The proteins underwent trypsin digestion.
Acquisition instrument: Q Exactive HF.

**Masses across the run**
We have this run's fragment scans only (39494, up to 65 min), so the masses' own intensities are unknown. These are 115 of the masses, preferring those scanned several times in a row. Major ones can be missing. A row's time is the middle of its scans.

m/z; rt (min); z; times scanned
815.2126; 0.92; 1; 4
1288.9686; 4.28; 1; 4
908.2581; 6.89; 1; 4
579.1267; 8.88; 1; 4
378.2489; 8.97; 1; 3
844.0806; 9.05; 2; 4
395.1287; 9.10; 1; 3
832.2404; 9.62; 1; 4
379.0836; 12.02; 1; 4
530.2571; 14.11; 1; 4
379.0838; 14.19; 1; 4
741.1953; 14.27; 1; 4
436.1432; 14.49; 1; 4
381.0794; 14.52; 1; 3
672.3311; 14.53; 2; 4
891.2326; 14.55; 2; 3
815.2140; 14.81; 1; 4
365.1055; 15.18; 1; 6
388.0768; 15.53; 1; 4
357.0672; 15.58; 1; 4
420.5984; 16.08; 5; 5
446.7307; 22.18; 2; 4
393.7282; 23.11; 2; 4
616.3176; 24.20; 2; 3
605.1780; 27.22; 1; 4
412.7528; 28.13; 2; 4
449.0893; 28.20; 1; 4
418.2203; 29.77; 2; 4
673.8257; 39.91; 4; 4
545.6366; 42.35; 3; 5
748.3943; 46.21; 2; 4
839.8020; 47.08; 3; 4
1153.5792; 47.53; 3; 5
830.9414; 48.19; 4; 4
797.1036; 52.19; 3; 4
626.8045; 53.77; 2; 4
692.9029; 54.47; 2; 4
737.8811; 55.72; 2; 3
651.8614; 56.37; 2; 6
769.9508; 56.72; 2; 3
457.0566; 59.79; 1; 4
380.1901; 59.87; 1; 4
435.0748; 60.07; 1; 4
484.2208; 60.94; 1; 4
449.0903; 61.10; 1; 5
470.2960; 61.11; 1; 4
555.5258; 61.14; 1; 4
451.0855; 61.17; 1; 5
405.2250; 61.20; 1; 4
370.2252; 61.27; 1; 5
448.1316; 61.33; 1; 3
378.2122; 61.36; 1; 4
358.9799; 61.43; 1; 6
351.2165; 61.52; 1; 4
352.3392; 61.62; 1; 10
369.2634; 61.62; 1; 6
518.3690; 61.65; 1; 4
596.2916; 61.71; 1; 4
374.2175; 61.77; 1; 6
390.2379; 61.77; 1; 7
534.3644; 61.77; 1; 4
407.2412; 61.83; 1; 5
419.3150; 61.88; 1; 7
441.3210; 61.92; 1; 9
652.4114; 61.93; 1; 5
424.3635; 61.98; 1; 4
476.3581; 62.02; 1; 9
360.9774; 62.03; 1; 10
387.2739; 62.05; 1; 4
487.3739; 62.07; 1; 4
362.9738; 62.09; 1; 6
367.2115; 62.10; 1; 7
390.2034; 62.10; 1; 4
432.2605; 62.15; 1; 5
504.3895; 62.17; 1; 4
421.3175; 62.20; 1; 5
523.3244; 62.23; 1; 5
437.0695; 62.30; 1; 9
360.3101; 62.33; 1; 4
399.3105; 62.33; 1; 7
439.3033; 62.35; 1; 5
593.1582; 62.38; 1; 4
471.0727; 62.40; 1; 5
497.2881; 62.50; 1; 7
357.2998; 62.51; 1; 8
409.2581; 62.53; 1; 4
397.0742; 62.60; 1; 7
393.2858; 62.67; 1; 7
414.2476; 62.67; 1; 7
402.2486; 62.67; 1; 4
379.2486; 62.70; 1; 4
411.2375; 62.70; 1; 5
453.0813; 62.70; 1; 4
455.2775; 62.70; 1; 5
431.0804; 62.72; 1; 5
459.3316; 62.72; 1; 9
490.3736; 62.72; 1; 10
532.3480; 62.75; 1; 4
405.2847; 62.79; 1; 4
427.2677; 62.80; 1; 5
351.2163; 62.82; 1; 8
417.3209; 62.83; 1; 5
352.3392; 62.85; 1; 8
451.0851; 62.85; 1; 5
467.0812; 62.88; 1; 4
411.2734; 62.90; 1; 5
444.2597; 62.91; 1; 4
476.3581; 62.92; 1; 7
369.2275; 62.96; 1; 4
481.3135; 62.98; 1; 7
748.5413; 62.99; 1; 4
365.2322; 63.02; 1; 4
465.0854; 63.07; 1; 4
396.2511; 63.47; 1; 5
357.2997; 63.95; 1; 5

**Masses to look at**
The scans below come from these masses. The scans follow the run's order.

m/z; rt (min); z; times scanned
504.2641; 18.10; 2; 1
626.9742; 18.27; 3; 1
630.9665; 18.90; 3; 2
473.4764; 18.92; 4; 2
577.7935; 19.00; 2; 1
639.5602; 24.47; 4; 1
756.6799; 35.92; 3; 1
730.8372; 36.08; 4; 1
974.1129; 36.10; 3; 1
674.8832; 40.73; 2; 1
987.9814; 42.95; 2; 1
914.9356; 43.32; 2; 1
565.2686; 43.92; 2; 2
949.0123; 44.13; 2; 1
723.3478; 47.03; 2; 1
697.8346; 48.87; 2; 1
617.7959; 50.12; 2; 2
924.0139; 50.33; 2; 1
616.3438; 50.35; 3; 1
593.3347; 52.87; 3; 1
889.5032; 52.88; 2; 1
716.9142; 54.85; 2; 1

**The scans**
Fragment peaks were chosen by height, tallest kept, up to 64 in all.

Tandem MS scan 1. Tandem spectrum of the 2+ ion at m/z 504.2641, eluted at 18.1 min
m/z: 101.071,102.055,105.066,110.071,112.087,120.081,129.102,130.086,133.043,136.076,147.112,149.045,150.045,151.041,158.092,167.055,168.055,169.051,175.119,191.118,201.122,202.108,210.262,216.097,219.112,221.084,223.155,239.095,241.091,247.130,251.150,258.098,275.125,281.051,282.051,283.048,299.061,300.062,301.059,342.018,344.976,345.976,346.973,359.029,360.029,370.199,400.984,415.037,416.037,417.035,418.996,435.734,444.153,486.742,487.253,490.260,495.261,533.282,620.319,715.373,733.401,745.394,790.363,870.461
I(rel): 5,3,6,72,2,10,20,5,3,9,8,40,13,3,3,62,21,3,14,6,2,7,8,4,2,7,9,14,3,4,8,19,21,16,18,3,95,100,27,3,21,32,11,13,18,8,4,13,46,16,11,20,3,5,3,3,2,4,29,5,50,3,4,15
Assigned peaks: 110.07 imm(H), 733.40 y6+, 620.32 y5+, 275.13 b2+, 435.73 y7++, 870.46 y7+, 175.12 y1+, 370.20 b3-H2O+, 101.07 imm(Q), 533.28 y4+, 247.13 a2+, 158.09 y1-NH3+, 495.26 p-H2O++, 112.09 imm(R-NH3)
First choice: HHLSVQMR, 0.99

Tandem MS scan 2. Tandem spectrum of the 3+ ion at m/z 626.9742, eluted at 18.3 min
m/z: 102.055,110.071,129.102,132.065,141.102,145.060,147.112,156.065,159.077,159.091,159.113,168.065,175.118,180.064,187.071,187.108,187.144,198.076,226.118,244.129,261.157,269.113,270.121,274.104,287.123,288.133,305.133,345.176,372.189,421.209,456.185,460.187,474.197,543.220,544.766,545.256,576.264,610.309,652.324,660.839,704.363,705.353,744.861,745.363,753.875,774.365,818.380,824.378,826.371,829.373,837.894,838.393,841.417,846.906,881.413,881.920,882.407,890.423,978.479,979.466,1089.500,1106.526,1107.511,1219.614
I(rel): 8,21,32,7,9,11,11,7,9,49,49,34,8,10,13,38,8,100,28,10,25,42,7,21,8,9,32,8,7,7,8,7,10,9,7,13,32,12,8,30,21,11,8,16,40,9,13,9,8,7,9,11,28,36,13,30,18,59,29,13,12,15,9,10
Assigned peaks: 890.42 y15++, 159.11 a2+, 159.09 imm(W), 753.88 y12++, 187.11 b2+, 846.91 y14++, 576.26 y5+, 129.10 y1-H2O+, 881.92 y15-NH3++, 660.84 y11++, 978.48 y8+, 841.42 y7+, 226.12 b3-H2O+, 261.16 y2+, 110.07 imm(H), 274.10 internal SGE, 704.36 y6+, 745.36 b13++, 1106.53 y9+, 881.41 y15-H2O++, 545.26 y9-NH3++, 187.07 internal GE, 610.31 y10++, 1089.50 y9-NH3+, 838.39 y14-NH3++, 147.11 y1+, 145.06 internal SG, 1219.61 y10+, 474.20 internal GEWT, 244.13 b3+, 837.89 y14-H2O++, 159.08 internal GE-CO, 288.13 internal WT, 824.38 y7-NH3+, 744.86 y12-H2O++, 652.32 b11++, 102.06 imm(E), 544.77 y9-H2O++, 372.19 y3-H2O+, 421.21 y7++
First choice: VSGEWTIQHHKGEENK, 0.99

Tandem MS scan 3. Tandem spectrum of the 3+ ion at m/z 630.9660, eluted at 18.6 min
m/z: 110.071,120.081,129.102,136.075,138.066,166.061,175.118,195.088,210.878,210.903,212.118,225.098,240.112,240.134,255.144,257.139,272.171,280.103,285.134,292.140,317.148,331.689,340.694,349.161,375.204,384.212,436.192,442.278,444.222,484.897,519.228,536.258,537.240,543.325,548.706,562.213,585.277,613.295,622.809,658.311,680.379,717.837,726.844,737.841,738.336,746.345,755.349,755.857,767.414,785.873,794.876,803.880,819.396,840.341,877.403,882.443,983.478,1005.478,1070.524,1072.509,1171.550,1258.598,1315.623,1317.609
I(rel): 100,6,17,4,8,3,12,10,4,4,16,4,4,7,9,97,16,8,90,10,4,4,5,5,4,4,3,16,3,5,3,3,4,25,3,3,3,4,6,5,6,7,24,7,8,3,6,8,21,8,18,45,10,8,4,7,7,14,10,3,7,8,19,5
Assigned peaks: 110.07 imm(H), 257.14 a2+, 285.13 b2+, 803.88 y16++, 543.33 y5+, 726.84 y14++, 767.41 y7+, 1315.62 y13+, 794.88 y16-H2O++, 442.28 y4+, 272.17 y2+, 175.12 y1+, 195.09 internal GH, 1070.52 y10+, 292.14 internal PGH, 255.14 y2-NH3+, 1258.60 y12+, 755.86 y15++ 13C, 882.44 y8+, 983.48 y9+, 717.84 y14-H2O++, 1171.55 y11+, 755.35 y15++, 680.38 y6+, 120.08 imm(F), 349.16 internal PGHG, 658.31 y13++, 340.69 y6++, 384.21 y7++, 877.40 y17++, 537.24 internal PGHGST, 331.69 y6-H2O++, 375.20 y7-H2O++, 317.15 b6++, 225.10 internal SH, 585.28 y17+++, 746.35 y15-H2O++, 536.26 y16+++, 436.19 internal PGHGS
First choice: HFPGHGSTSTDSHTGLPR, 0.99

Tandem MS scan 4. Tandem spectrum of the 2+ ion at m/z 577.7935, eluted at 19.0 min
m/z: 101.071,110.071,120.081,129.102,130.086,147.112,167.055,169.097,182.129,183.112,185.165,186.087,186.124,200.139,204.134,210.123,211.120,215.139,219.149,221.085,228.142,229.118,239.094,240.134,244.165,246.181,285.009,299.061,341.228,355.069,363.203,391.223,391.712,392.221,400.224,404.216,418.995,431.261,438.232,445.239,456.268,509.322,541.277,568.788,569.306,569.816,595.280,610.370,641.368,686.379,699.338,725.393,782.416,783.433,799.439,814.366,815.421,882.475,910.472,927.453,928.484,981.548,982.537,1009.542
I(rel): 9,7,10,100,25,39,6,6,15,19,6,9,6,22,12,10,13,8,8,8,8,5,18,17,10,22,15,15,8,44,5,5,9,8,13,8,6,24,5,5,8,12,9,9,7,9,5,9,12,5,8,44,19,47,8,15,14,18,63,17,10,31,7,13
Assigned peaks: 129.10 y1-H2O+, 147.11 y1+, 130.09 y1-NH3+, 200.14 a2+, 927.45 y9+, 814.37 y8+, 204.13 y2+, 210.12 b2-H2O+, 101.07 a1+, 541.28 y5+, 568.79 p-H2O++, 699.34 y7+, 404.22 y4+, 110.07 imm(H), 186.12 y2-H2O+, 438.23 b4-H2O+
First choice: QVIDASHAEGK, 0.99
Another precursor seems to contribute: ARLPATDGQVK, 2+, precursor 578.33. Ions: 246.18 y2+, 341.23 b3+, 431.26 y4+, 725.39 b7+, 782.42 b8+, 815.42 y8+, 910.47 b9+, 1009.54 b10+

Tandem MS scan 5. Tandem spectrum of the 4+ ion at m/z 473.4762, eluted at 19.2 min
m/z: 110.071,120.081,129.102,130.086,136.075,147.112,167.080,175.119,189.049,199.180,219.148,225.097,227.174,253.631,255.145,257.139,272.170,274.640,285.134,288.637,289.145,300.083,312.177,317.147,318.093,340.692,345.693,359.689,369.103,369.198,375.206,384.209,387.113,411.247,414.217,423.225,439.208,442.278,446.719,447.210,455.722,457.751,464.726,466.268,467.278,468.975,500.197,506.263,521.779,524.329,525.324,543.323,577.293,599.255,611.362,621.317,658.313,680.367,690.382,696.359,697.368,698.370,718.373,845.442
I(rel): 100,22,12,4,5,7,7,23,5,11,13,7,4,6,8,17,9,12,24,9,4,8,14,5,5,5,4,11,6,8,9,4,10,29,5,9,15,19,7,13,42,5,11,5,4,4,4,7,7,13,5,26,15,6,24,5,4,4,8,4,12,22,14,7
Same neutral mass as scan 3, in a different charge state. Recurring here: that scan's b6++, y1+, y2+, y4+, y5+, y6++, y7++ and y13++.
Assigned peaks: 110.07 imm(H), 543.32 y5+, 285.13 b2+, 175.12 y1+, 120.08 imm(F), 442.28 y4+, 257.14 a2+, 439.21 b4+, 288.64 b5++, 272.17 y2+, 375.21 y7-H2O++, 255.15 y2-NH3+, 225.10 internal SH, 317.15 b6++, 340.69 y6++, 658.31 y13++, 468.98 p-H2O++++, 384.21 y7++
First choice: HFPGHGSTSTDSHTGLPR, 0.99

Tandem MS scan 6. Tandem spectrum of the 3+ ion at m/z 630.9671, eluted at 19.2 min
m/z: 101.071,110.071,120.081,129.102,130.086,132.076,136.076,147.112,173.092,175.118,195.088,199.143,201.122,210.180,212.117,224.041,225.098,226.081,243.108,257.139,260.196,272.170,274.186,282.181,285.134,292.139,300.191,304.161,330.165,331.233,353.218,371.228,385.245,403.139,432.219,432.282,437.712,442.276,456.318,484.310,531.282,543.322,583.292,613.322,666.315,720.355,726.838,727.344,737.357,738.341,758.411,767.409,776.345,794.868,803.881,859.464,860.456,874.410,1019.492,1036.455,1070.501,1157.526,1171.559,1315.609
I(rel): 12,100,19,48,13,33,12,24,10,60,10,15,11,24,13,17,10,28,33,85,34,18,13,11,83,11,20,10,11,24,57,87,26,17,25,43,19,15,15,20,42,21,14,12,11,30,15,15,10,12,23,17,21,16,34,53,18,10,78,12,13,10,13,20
The same precursor as scan 3. The peaks in common include scan 3's y4+, y5+, y7+, y10+, y11+, y13+, y14++ and y16++.
Assigned peaks: 110.07 imm(H), 257.14 a2+, 285.13 b2+, 175.12 y1+, 803.88 y16++, 543.32 y5+, 1315.61 y13+, 120.08 imm(F), 272.17 y2+, 767.41 y7+, 794.87 y16-H2O++, 727.34 y14++ 13C, 442.28 y4+, 726.84 y14++, 1171.56 y11+, 1070.50 y10+, 292.14 internal PGH
First choice: HFPGHGSTSTDSHTGLPR, 0.99

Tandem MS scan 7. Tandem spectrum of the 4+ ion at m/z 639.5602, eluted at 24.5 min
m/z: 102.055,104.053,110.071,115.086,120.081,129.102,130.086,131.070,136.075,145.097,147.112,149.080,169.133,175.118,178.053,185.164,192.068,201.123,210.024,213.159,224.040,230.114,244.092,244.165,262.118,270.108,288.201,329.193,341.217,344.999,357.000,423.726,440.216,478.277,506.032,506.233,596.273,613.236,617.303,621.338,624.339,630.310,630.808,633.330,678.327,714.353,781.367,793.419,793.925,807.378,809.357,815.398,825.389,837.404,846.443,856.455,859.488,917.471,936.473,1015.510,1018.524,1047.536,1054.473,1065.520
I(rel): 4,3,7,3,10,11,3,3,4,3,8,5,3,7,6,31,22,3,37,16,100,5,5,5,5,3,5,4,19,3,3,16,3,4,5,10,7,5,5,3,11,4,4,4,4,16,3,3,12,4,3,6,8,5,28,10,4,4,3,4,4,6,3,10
Assigned peaks: 185.16 a2+, 846.44 y8+, 341.22 y3+, 213.16 b2+, 423.73 y8++, 129.10 y1-H2O+, 506.23 internal PAAEH, 147.11 y1+, 825.39 b8+, 110.07 imm(H), 244.17 y2+, 917.47 y9+, 807.38 b8-H2O+, 102.06 imm(E), 478.28 y4+, 1018.52 y10+, 630.31 y19+++, 104.05 imm(M), 130.09 y1-NH3+
First choice: VLMADHGTPVNESGETAPAAEHPPK, 0.90

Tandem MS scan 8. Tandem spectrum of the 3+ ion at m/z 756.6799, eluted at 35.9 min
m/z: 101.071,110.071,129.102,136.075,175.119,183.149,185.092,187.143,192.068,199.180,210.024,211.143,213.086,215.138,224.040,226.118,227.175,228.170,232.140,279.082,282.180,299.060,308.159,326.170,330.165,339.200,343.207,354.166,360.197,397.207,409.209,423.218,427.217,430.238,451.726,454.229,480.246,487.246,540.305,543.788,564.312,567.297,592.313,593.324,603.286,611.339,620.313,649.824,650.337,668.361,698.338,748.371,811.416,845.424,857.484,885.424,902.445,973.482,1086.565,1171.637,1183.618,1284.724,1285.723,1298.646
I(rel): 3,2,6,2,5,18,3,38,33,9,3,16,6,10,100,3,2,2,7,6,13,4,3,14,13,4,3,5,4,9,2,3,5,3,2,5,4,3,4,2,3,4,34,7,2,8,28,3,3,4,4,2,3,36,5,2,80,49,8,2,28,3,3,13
Assigned peaks: 199.18 a2+, 397.21 y7-H2O++, 175.12 y1+, 567.30 y5+, 698.34 y6+, 430.24 y4+, 811.42 y7+, 343.21 y3+, 136.08 imm(Y), 110.07 imm(H), 227.18 b2+
First choice: IISTGNDGEEDYYLMHSPAR, 0.90

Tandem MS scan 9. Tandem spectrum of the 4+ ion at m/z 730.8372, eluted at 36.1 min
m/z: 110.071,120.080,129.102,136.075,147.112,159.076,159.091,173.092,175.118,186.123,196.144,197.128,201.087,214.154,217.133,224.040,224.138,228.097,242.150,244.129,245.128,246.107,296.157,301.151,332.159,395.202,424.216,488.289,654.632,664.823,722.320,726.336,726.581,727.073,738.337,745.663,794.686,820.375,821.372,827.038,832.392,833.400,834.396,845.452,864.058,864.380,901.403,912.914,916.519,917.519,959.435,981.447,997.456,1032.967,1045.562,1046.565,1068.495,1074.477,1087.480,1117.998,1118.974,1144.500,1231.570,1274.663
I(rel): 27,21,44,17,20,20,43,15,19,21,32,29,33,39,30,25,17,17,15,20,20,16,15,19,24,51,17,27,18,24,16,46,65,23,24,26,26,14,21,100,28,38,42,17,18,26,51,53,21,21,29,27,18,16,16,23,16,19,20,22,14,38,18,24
Assigned peaks: 827.04 y21+++, 726.58 p-NH3++++, 395.20 y3+, 726.34 p-H2O++++, 159.09 imm(W), 214.15 a2+, 201.09 internal AE, 217.13 internal PF-CO, 981.45 y16++, 110.07 imm(H), 794.69 y20+++, 745.66 y19+++, 332.16 internal PFS, 1118.00 y19++, 120.08 imm(F), 245.13 internal PF, 1074.48 y18++, 175.12 y1+, 654.63 y16+++, 136.08 imm(Y), 424.22 b4-H2O+, 224.14 b2-H2O+, 242.15 b2+, 296.16 b3-NH3+, 173.09 internal AE-CO, 820.38 y13++
First choice: QLAEPFSGEHGQTLNTNRDWEDGYR, 0.90

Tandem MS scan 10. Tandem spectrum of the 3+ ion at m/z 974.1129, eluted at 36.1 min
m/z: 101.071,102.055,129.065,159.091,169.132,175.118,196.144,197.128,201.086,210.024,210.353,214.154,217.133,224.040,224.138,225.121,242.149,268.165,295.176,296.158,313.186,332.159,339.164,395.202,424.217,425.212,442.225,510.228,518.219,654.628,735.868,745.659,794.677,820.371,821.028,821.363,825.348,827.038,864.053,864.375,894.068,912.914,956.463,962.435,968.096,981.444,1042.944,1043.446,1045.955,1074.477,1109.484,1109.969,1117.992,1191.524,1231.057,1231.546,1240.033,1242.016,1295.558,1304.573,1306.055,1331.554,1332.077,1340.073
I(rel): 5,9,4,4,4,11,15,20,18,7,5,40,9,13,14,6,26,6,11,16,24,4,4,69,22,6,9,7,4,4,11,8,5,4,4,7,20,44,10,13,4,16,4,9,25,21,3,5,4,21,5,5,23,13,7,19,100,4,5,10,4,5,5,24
The same neutral mass as scan 9, in a different charge state and at about the same time. Recurring here: scan 9's b2+, y1+, y3+, y13++, y16++, y18++ and y19++.
Assigned peaks: 1240.03 y21++, 395.20 y3+, 214.15 a2+, 242.15 b2+, 968.10 p-H2O+++, 313.19 b3+, 1340.07 y23++, 1117.99 y19++, 424.22 b4-H2O+, 981.44 y16++, 1074.48 y18++, 825.35 y6+, 1231.55 y21-NH3++, 201.09 internal AE, 912.91 b17++, 296.16 b3-NH3+, 224.14 b2-H2O+, 1191.52 y20++, 295.18 b3-H2O+, 175.12 y1+, 1304.57 y22++, 442.23 b4+, 102.06 imm(E), 1231.06 y21-H2O++, 510.23 y4+, 225.12 b2-NH3+, 101.07 a1+, 1109.48 y19-NH3++, 1295.56 y22-H2O++, 1045.96 y17++, 332.16 internal PFS, 518.22 internal PFSGE, 159.09 imm(W), 820.37 y13++
First choice: QLAEPFSGEHGQTLNTNRDWEDGYR, 0.99

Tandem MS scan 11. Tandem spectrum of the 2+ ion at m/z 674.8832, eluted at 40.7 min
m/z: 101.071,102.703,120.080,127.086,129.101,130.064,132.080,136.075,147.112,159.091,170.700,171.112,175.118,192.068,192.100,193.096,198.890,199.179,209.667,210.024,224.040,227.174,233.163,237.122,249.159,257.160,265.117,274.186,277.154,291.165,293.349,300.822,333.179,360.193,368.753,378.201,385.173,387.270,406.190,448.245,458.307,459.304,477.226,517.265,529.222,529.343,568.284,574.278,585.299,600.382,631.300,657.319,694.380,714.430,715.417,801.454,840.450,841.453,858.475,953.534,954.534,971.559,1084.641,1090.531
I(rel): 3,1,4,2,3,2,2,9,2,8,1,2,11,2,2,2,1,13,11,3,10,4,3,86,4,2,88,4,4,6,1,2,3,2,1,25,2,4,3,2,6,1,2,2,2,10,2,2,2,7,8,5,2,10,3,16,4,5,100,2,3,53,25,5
Assigned peaks: 858.48 y9+, 265.12 b2+, 237.12 a2+, 971.56 y10+, 1084.64 y11+, 378.20 b3+, 801.45 y8+, 199.18 internal LL-CO, 175.12 y1+, 529.34 y5+, 136.08 imm(Y), 600.38 y6+, 458.31 y4+, 841.45 y9-NH3+, 249.16 internal YL-CO, 227.17 internal LL, 274.19 y2+, 387.27 y3+, 277.15 internal YL, 954.53 y10-NH3+, 171.11 internal LG, 360.19 b3-H2O+, 257.16 y2-NH3+
First choice: TYLLGSNAAAIVR, 0.99

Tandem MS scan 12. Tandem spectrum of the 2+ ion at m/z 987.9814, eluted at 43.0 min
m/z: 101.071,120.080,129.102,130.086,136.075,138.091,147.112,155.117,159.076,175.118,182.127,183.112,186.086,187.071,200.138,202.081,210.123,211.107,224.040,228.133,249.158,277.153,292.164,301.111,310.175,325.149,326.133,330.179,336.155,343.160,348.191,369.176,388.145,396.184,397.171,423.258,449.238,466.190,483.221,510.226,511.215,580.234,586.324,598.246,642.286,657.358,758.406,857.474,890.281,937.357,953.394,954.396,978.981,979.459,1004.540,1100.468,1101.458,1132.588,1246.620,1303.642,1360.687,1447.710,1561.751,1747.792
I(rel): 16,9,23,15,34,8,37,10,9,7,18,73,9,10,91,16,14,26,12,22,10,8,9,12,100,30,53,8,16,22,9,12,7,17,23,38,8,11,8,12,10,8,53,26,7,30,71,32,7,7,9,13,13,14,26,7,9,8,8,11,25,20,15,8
Assigned peaks: 310.18 y2+, 200.14 a2+, 758.41 y6+, 326.13 b3-NH3+, 586.32 y4+, 423.26 y3+, 147.11 y1+, 136.08 imm(Y), 857.47 y7+, 657.36 y5+, 325.15 b3-H2O+, 1004.54 y8+, 211.11 b2-NH3+, 598.25 b6-NH3+, 1360.69 y12+, 129.10 y1-H2O+, 397.17 b4-NH3+, 228.13 b2+, 343.16 b3+, 1447.71 y13+, 396.18 b4-H2O+, 336.16 internal TAY, 101.07 a1+, 202.08 internal NS, 1561.75 y14+, 130.09 y1-NH3+, 979.46 p-NH3++, 210.12 b2-H2O+, 954.40 b10-NH3+, 978.98 p-H2O++, 301.11 internal DAN, 510.23 b5-H2O+, 249.16 internal YI-CO, 187.07 internal DA, 511.22 b5-NH3+, 348.19 internal FVT, 292.16 y2-H2O+, 1101.46 b11-NH3+, 120.08 imm(F), 159.08 internal DA-CO, 186.09 internal AN, 449.24 internal TAYI, 1132.59 y9+, 277.15 internal YI, 330.18 internal FVT-H2O, 388.15 internal DANS, 1100.47 b11-H2O+
First choice: QVDANSGGNQFVTAYIYK, 0.99

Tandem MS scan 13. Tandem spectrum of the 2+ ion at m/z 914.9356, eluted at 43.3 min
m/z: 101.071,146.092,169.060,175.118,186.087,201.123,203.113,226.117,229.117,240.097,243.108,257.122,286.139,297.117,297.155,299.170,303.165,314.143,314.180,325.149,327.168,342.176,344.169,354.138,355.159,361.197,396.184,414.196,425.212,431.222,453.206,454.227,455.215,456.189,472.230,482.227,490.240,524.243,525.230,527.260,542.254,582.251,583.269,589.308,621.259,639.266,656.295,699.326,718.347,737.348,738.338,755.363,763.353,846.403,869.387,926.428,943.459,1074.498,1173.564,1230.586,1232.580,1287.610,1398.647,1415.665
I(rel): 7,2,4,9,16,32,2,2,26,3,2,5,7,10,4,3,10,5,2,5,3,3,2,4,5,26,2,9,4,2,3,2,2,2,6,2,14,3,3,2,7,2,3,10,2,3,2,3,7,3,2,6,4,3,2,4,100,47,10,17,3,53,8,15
Assigned peaks: 943.46 y7+, 1287.61 y11+, 1074.50 y8+, 201.12 a2+, 229.12 b2+, 361.20 y2+, 1230.59 y10+, 186.09 internal GQ, 1415.67 y12+, 490.24 y3+, 589.31 y4+, 1173.56 y9+, 175.12 y1+, 414.20 b4+, 1398.65 y12-NH3+, 542.25 b5+, 101.07 imm(Q), 718.35 y5+, 286.14 b3+, 755.36 b8+, 472.23 y3-H2O+, 314.14 internal GQQ, 355.16 internal PQE, 257.12 internal QQ, 926.43 y7-NH3+, 639.27 b7-NH3+, 699.33 y12-H2O++, 737.35 b8-H2O+, 846.40 y6+, 342.18 internal QGGV, 299.17 internal LGQ, 583.27 internal PQEVE, 525.23 b5-NH3+, 524.24 b5-H2O+, 226.12 internal PQ, 396.18 b4-H2O+, 454.23 internal PQEV, 656.30 b7+, 344.17 y2-NH3+, 582.25 b6-NH3+, 738.34 b8-NH3+, 243.11 internal QGG
First choice: DLGQQGGVMPQEVEWR, 0.99

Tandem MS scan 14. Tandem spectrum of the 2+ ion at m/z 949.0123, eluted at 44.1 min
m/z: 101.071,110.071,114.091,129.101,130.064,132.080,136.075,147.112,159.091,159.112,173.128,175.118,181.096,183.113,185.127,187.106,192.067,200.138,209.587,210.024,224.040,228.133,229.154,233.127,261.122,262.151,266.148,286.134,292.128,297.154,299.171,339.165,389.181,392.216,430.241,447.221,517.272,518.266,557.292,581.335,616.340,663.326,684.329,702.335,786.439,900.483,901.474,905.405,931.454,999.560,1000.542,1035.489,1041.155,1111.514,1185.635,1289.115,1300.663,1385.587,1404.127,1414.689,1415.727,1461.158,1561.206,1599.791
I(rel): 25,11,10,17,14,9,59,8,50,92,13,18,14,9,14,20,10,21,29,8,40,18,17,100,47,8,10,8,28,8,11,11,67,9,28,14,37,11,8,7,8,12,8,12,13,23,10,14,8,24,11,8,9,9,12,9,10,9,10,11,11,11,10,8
Assigned peaks: 517.27 y5+, 430.24 y4+, 101.07 imm(Q), 999.56 y10+, 900.48 y9+, 175.12 y1+, 185.13 b2+, 786.44 y8+, 1185.64 y12+, 1300.66 y13+, 1599.79 y16+, 616.34 y6+
First choice: ALLGQNDSVVNGLVSPTGR, 0.99

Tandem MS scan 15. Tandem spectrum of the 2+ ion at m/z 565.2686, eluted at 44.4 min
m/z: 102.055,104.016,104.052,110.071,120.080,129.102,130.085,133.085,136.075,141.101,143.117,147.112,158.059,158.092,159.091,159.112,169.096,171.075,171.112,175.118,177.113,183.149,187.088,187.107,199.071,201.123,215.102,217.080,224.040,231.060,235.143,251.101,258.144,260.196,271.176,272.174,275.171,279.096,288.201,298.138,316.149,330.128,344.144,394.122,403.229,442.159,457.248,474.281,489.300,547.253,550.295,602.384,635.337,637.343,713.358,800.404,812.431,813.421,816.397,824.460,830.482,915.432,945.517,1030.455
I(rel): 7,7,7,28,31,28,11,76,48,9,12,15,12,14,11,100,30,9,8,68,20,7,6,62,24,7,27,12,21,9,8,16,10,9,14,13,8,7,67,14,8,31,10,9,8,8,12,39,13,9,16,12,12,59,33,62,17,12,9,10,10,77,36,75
Assigned peaks: 915.43 y6+, 1030.46 y7+, 175.12 y1+, 288.20 y2+, 187.11 a2+, 800.40 y5+, 637.34 y4+, 136.08 imm(Y), 474.28 y3+, 330.13 b3+, 215.10 b2+, 251.10 internal DY-CO, 271.18 y2-NH3+, 158.09 y1-NH3+, 159.09 imm(W), 394.12 internal DDY, 231.06 internal DD, 442.16 internal DYY, 279.10 internal DY
First choice: VDDYYWLR, 0.99

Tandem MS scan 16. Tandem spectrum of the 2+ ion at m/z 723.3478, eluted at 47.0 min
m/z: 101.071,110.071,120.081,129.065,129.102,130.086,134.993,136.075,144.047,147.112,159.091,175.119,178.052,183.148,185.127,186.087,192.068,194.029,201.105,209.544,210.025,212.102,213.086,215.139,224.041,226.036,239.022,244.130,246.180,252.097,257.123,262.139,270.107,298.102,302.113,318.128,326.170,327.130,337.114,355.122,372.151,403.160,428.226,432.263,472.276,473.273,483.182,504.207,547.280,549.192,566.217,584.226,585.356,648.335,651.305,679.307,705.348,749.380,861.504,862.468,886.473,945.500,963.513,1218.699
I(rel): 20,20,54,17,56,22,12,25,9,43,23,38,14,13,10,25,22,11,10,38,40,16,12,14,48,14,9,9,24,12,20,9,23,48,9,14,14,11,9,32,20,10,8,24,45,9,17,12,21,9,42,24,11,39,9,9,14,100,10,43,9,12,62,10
Assigned peaks: 749.38 y6+, 963.51 y8+, 129.10 y1-H2O+, 298.10 b3+, 147.11 y1+, 862.47 y7+, 566.22 b6-H2O+, 648.34 y5+, 355.12 b4+, 186.09 internal GQ, 246.18 y2+, 584.23 b6+, 432.26 y3+, 270.11 a3+, 159.09 imm(W), 130.09 y1-NH3+, 547.28 y4+, 257.12 internal AGQ, 372.15 internal DAGQ, 101.07 imm(Q), 483.18 b5+, 129.07 internal AG, 318.13 internal TTD, 215.14 internal TL, 504.21 internal TTDW, 945.50 y8-H2O+, 327.13 a4+, 403.16 internal TDW, 302.11 internal DW, 337.11 b4-H2O+, 679.31 b7-H2O+
First choice: [-17.0265]-QDAGQTLTTDWVK, 0.99

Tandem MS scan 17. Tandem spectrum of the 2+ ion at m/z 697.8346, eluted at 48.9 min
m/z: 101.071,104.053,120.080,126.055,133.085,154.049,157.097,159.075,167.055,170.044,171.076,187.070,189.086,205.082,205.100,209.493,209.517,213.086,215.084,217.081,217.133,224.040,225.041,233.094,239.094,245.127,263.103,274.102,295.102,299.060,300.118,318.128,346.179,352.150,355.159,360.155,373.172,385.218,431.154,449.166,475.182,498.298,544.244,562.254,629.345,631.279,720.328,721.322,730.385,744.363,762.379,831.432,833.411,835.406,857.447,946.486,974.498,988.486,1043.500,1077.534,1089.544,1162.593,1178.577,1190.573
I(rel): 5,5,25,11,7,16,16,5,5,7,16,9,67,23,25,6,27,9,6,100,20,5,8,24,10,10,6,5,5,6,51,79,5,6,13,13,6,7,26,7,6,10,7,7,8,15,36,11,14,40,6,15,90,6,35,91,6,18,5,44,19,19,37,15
Assigned peaks: 217.08 b2+, 946.49 y8+, 833.41 y7+, 318.13 b3+, 189.09 a2+, 300.12 b3-H2O+, 1077.53 y9+, 1178.58 y10+, 720.33 y6+, 431.15 b4-H2O+, 205.10 internal TM-CO, 120.08 imm(F), 233.09 internal TM, 205.08 y2+, 217.13 internal PF-CO, 1162.59 a10+, 831.43 b7+, 1190.57 b10+, 360.16 internal DPF, 498.30 internal ILRD, 245.13 internal PF, 213.09 internal DP, 187.07 y2-H2O+, 449.17 b4+, 544.24 b5-H2O+, 385.22 internal LRD, 562.25 b5+, 215.08 internal TM-H2O, 352.15 y3+, 475.18 internal DPFD, 263.10 internal FD, 346.18 internal TMI, 1043.50 b9+, 104.05 imm(M)
First choice: SETMILRDPFDA, 0.99

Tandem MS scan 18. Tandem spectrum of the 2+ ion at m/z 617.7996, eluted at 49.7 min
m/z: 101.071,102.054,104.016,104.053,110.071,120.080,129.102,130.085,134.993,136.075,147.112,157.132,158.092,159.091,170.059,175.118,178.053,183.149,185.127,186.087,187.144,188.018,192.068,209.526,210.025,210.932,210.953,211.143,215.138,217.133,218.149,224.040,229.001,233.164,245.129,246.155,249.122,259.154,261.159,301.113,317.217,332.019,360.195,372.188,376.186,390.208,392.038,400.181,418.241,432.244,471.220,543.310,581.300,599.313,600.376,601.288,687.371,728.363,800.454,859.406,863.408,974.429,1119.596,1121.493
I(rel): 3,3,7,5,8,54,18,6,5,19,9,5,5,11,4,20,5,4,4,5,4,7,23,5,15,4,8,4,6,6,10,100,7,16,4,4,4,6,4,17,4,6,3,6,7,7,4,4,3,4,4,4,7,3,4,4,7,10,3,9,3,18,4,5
Assigned peaks: 120.08 imm(F), 175.12 y1+, 136.08 imm(Y), 974.43 y8+, 233.16 a2+, 728.36 y6+, 859.41 y7+, 581.30 y5+, 376.19 b3+, 1121.49 y9+, 158.09 y1-NH3+, 104.05 imm(M), 246.16 y2+, 261.16 b2+, 418.24 y4+
First choice: IFDMFYTAAR, 0.99

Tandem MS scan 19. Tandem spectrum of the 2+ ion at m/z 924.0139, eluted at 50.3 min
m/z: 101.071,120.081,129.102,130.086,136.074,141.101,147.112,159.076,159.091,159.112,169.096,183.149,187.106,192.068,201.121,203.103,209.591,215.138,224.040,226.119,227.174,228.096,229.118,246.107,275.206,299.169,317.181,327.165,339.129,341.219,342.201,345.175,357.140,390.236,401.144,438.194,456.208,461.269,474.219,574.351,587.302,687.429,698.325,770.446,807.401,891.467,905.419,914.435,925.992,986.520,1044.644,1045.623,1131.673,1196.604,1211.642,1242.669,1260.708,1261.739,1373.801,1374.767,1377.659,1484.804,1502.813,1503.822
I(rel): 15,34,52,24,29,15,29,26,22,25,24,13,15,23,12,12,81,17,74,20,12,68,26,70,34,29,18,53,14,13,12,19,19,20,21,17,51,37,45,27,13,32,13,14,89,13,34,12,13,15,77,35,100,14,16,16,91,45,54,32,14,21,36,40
Assigned peaks: 1131.67 y10+, 1260.71 y11+, 1044.64 y9+, 246.11 b3+, 228.10 b3-H2O+, 1373.80 y12+, 327.17 b4-H2O+, 129.10 y1-H2O+, 456.21 b5-H2O+, 474.22 b5+, 461.27 y4+, 120.08 imm(F), 275.21 y2+, 687.43 y6+, 147.11 y1+, 574.35 y5+, 159.08 b2+, 229.12 internal VE, 159.11 internal SV-CO, 130.09 y1-NH3+, 169.10 internal SV-H2O, 390.24 y3+, 345.18 b4+, 317.18 a4+, 187.11 internal SV, 587.30 b6+, 698.33 b7-H2O+, 227.17 internal IL, 342.20 internal VEL, 201.12 internal VE-CO
First choice: TGSVELESPFILLADKK, 0.99

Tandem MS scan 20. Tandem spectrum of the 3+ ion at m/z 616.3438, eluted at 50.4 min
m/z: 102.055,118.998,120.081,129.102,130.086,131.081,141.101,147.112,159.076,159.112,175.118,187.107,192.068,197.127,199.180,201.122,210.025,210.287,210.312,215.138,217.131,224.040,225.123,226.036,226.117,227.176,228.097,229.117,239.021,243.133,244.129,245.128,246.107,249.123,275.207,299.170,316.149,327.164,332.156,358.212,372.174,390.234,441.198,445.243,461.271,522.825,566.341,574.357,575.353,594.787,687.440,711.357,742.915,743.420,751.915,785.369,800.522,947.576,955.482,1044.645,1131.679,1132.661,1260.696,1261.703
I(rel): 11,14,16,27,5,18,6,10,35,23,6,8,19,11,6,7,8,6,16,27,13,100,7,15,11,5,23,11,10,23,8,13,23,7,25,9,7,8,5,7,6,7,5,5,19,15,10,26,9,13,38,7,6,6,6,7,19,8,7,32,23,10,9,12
Same neutral mass as scan 19, in a different charge state and at about the same time. Recurring here: that scan's y1+, y2+, y3+, y4+, y5+, y6+, y9+ and y10+.
Assigned peaks: 687.44 y6+, 159.08 b2+, 1044.65 y9+, 129.10 y1-H2O+, 215.14 internal EL-CO, 574.36 y5+, 275.21 y2+, 243.13 internal EL, 228.10 b3-H2O+, 1131.68 y10+, 246.11 b3+, 461.27 y4+, 800.52 y7+, 131.08 a2+, 120.08 imm(F), 522.83 y9++, 245.13 internal PF, 217.13 internal PF-CO, 229.12 internal VE, 102.06 imm(E), 147.11 y1+, 566.34 y10++, 244.13 internal DK, 327.16 b4-H2O+, 187.11 y3-NH3++, 390.23 y3+, 225.12 internal EL-H2O, 785.37 b8-H2O+, 358.21 internal PFI, 201.12 internal VE-CO, 316.15 internal SVE, 372.17 internal ELE, 751.92 y13++, 199.18 internal IL-CO, 743.42 y13-NH3++, 742.92 y13-H2O++, 227.18 internal IL, 445.24 internal SPFI, 130.09 y1-NH3+
First choice: TGSVELESPFILLADKK, 0.99

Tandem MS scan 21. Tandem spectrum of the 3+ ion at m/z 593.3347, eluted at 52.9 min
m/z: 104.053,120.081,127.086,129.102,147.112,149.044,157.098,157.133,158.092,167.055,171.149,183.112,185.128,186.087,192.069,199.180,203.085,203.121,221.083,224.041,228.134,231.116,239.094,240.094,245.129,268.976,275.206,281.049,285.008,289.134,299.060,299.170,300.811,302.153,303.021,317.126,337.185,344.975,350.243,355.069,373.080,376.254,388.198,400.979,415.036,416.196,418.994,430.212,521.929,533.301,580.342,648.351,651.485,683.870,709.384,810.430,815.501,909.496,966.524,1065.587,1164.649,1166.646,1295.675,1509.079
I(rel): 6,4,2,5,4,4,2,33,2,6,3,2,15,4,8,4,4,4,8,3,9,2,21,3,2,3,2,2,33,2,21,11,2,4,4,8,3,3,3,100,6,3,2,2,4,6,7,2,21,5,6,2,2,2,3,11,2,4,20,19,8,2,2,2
Assigned peaks: 157.13 a2+, 966.52 y9+, 1065.59 y10+, 185.13 b2+, 810.43 y7+, 299.17 internal LNA, 1164.65 y11+, 317.13 internal NAM, 416.20 internal NAMV, 580.34 y5+, 104.05 imm(M), 533.30 y10++, 129.10 y1-H2O+, 909.50 y8+, 120.08 imm(F), 302.15 internal AMV, 147.11 y1+, 376.25 y3+, 709.38 y6+, 648.35 y12++, 683.87 y13++, 430.21 internal LNAM, 275.21 y2+
First choice: ALLNAMVVGVTEGFTKK, 0.99

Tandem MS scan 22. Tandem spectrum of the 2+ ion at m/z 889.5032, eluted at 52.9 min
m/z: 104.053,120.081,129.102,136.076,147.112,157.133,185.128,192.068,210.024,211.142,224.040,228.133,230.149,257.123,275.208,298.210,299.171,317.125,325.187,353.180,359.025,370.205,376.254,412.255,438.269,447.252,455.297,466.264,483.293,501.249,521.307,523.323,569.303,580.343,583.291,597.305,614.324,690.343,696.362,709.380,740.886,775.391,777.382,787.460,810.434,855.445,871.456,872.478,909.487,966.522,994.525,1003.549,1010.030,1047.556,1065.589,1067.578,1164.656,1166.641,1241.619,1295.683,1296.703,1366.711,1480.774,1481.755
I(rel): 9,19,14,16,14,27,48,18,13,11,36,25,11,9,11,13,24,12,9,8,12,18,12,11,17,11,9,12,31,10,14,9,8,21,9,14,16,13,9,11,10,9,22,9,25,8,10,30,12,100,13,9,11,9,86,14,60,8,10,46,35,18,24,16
Same neutral mass as scan 21, in a different charge state and at about the same time. Recurring here: scan 21's y3+, y5+, y6+, y7+, y8+, y9+, y10+ and y11+.
Assigned peaks: 966.52 y9+, 1065.59 y10+, 1164.66 y11+, 185.13 b2+, 1295.68 y12+, 483.29 b5+, 157.13 a2+, 228.13 internal LN, 810.43 y7+, 1480.77 y14+, 299.17 internal LNA, 580.34 y5+, 120.08 imm(F), 614.32 b6+, 597.31 b6-NH3+, 129.10 y1-H2O+, 147.11 y1+, 298.21 b3+, 466.26 b5-NH3+, 317.13 internal NAM, 376.25 y3+, 909.49 y8+, 230.15 internal TK, 412.26 b4+, 709.38 y6+, 275.21 y2+, 740.89 y14++, 523.32 y4+, 696.36 b7-NH3+, 455.30 a5+, 104.05 imm(M)
First choice: ALLNAMVVGVTEGFTKK, 0.90

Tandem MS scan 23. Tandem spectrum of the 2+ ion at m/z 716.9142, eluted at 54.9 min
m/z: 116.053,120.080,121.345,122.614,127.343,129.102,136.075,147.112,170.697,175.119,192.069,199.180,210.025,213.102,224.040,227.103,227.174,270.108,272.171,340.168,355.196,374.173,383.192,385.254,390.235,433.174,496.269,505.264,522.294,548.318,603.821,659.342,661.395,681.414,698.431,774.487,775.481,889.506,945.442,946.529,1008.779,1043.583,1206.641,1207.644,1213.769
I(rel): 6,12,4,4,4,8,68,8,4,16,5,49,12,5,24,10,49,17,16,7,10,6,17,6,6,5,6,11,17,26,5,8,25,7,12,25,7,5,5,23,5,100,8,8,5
Assigned peaks: 1043.58 y9+, 136.08 imm(Y), 199.18 a2+, 227.17 b2+, 548.32 y4+, 774.49 y6+, 661.40 y5+, 946.53 y8+, 270.11 internal PGD, 522.29 y9++, 383.19 internal PGDI, 272.17 y2+, 175.12 y1+, 505.26 internal DILY, 1207.64 y10+ 13C, 659.34 b6+, 1206.64 y10+, 390.24 b3+, 385.25 y3+, 603.82 y10++, 889.51 y7+
First choice: LLYPGDILYIPR, 0.99

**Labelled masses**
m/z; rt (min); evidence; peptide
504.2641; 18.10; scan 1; HHLSVQMR
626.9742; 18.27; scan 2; VSGEWTIQHHKGEENK
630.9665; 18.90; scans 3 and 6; HFPGHGSTSTDSHTGLPR
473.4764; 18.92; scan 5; HFPGHGSTSTDSHTGLPR
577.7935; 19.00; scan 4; QVIDASHAEGK
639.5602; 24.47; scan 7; VLMADHGTPVNESGETAPAAEHPPK
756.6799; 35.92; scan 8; IISTGNDGEEDYYLMHSPAR
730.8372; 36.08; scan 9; QLAEPFSGEHGQTLNTNRDWEDGYR
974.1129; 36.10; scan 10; QLAEPFSGEHGQTLNTNRDWEDGYR
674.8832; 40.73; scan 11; TYLLGSNAAAIVR
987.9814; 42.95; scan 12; QVDANSGGNQFVTAYIYK
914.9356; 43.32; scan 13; DLGQQGGVMPQEVEWR
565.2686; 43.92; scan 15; VDDYYWLR
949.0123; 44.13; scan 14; ALLGQNDSVVNGLVSPTGR
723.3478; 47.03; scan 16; [-17.0265]-QDAGQTLTTDWVK
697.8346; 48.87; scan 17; SETMILRDPFDA
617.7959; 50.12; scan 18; IFDMFYTAAR
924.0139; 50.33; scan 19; TGSVELESPFILLADKK
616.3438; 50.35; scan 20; TGSVELESPFILLADKK
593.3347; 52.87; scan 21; ALLNAMVVGVTEGFTKK
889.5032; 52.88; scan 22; ALLNAMVVGVTEGFTKK
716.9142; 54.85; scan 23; LLYPGDILYIPR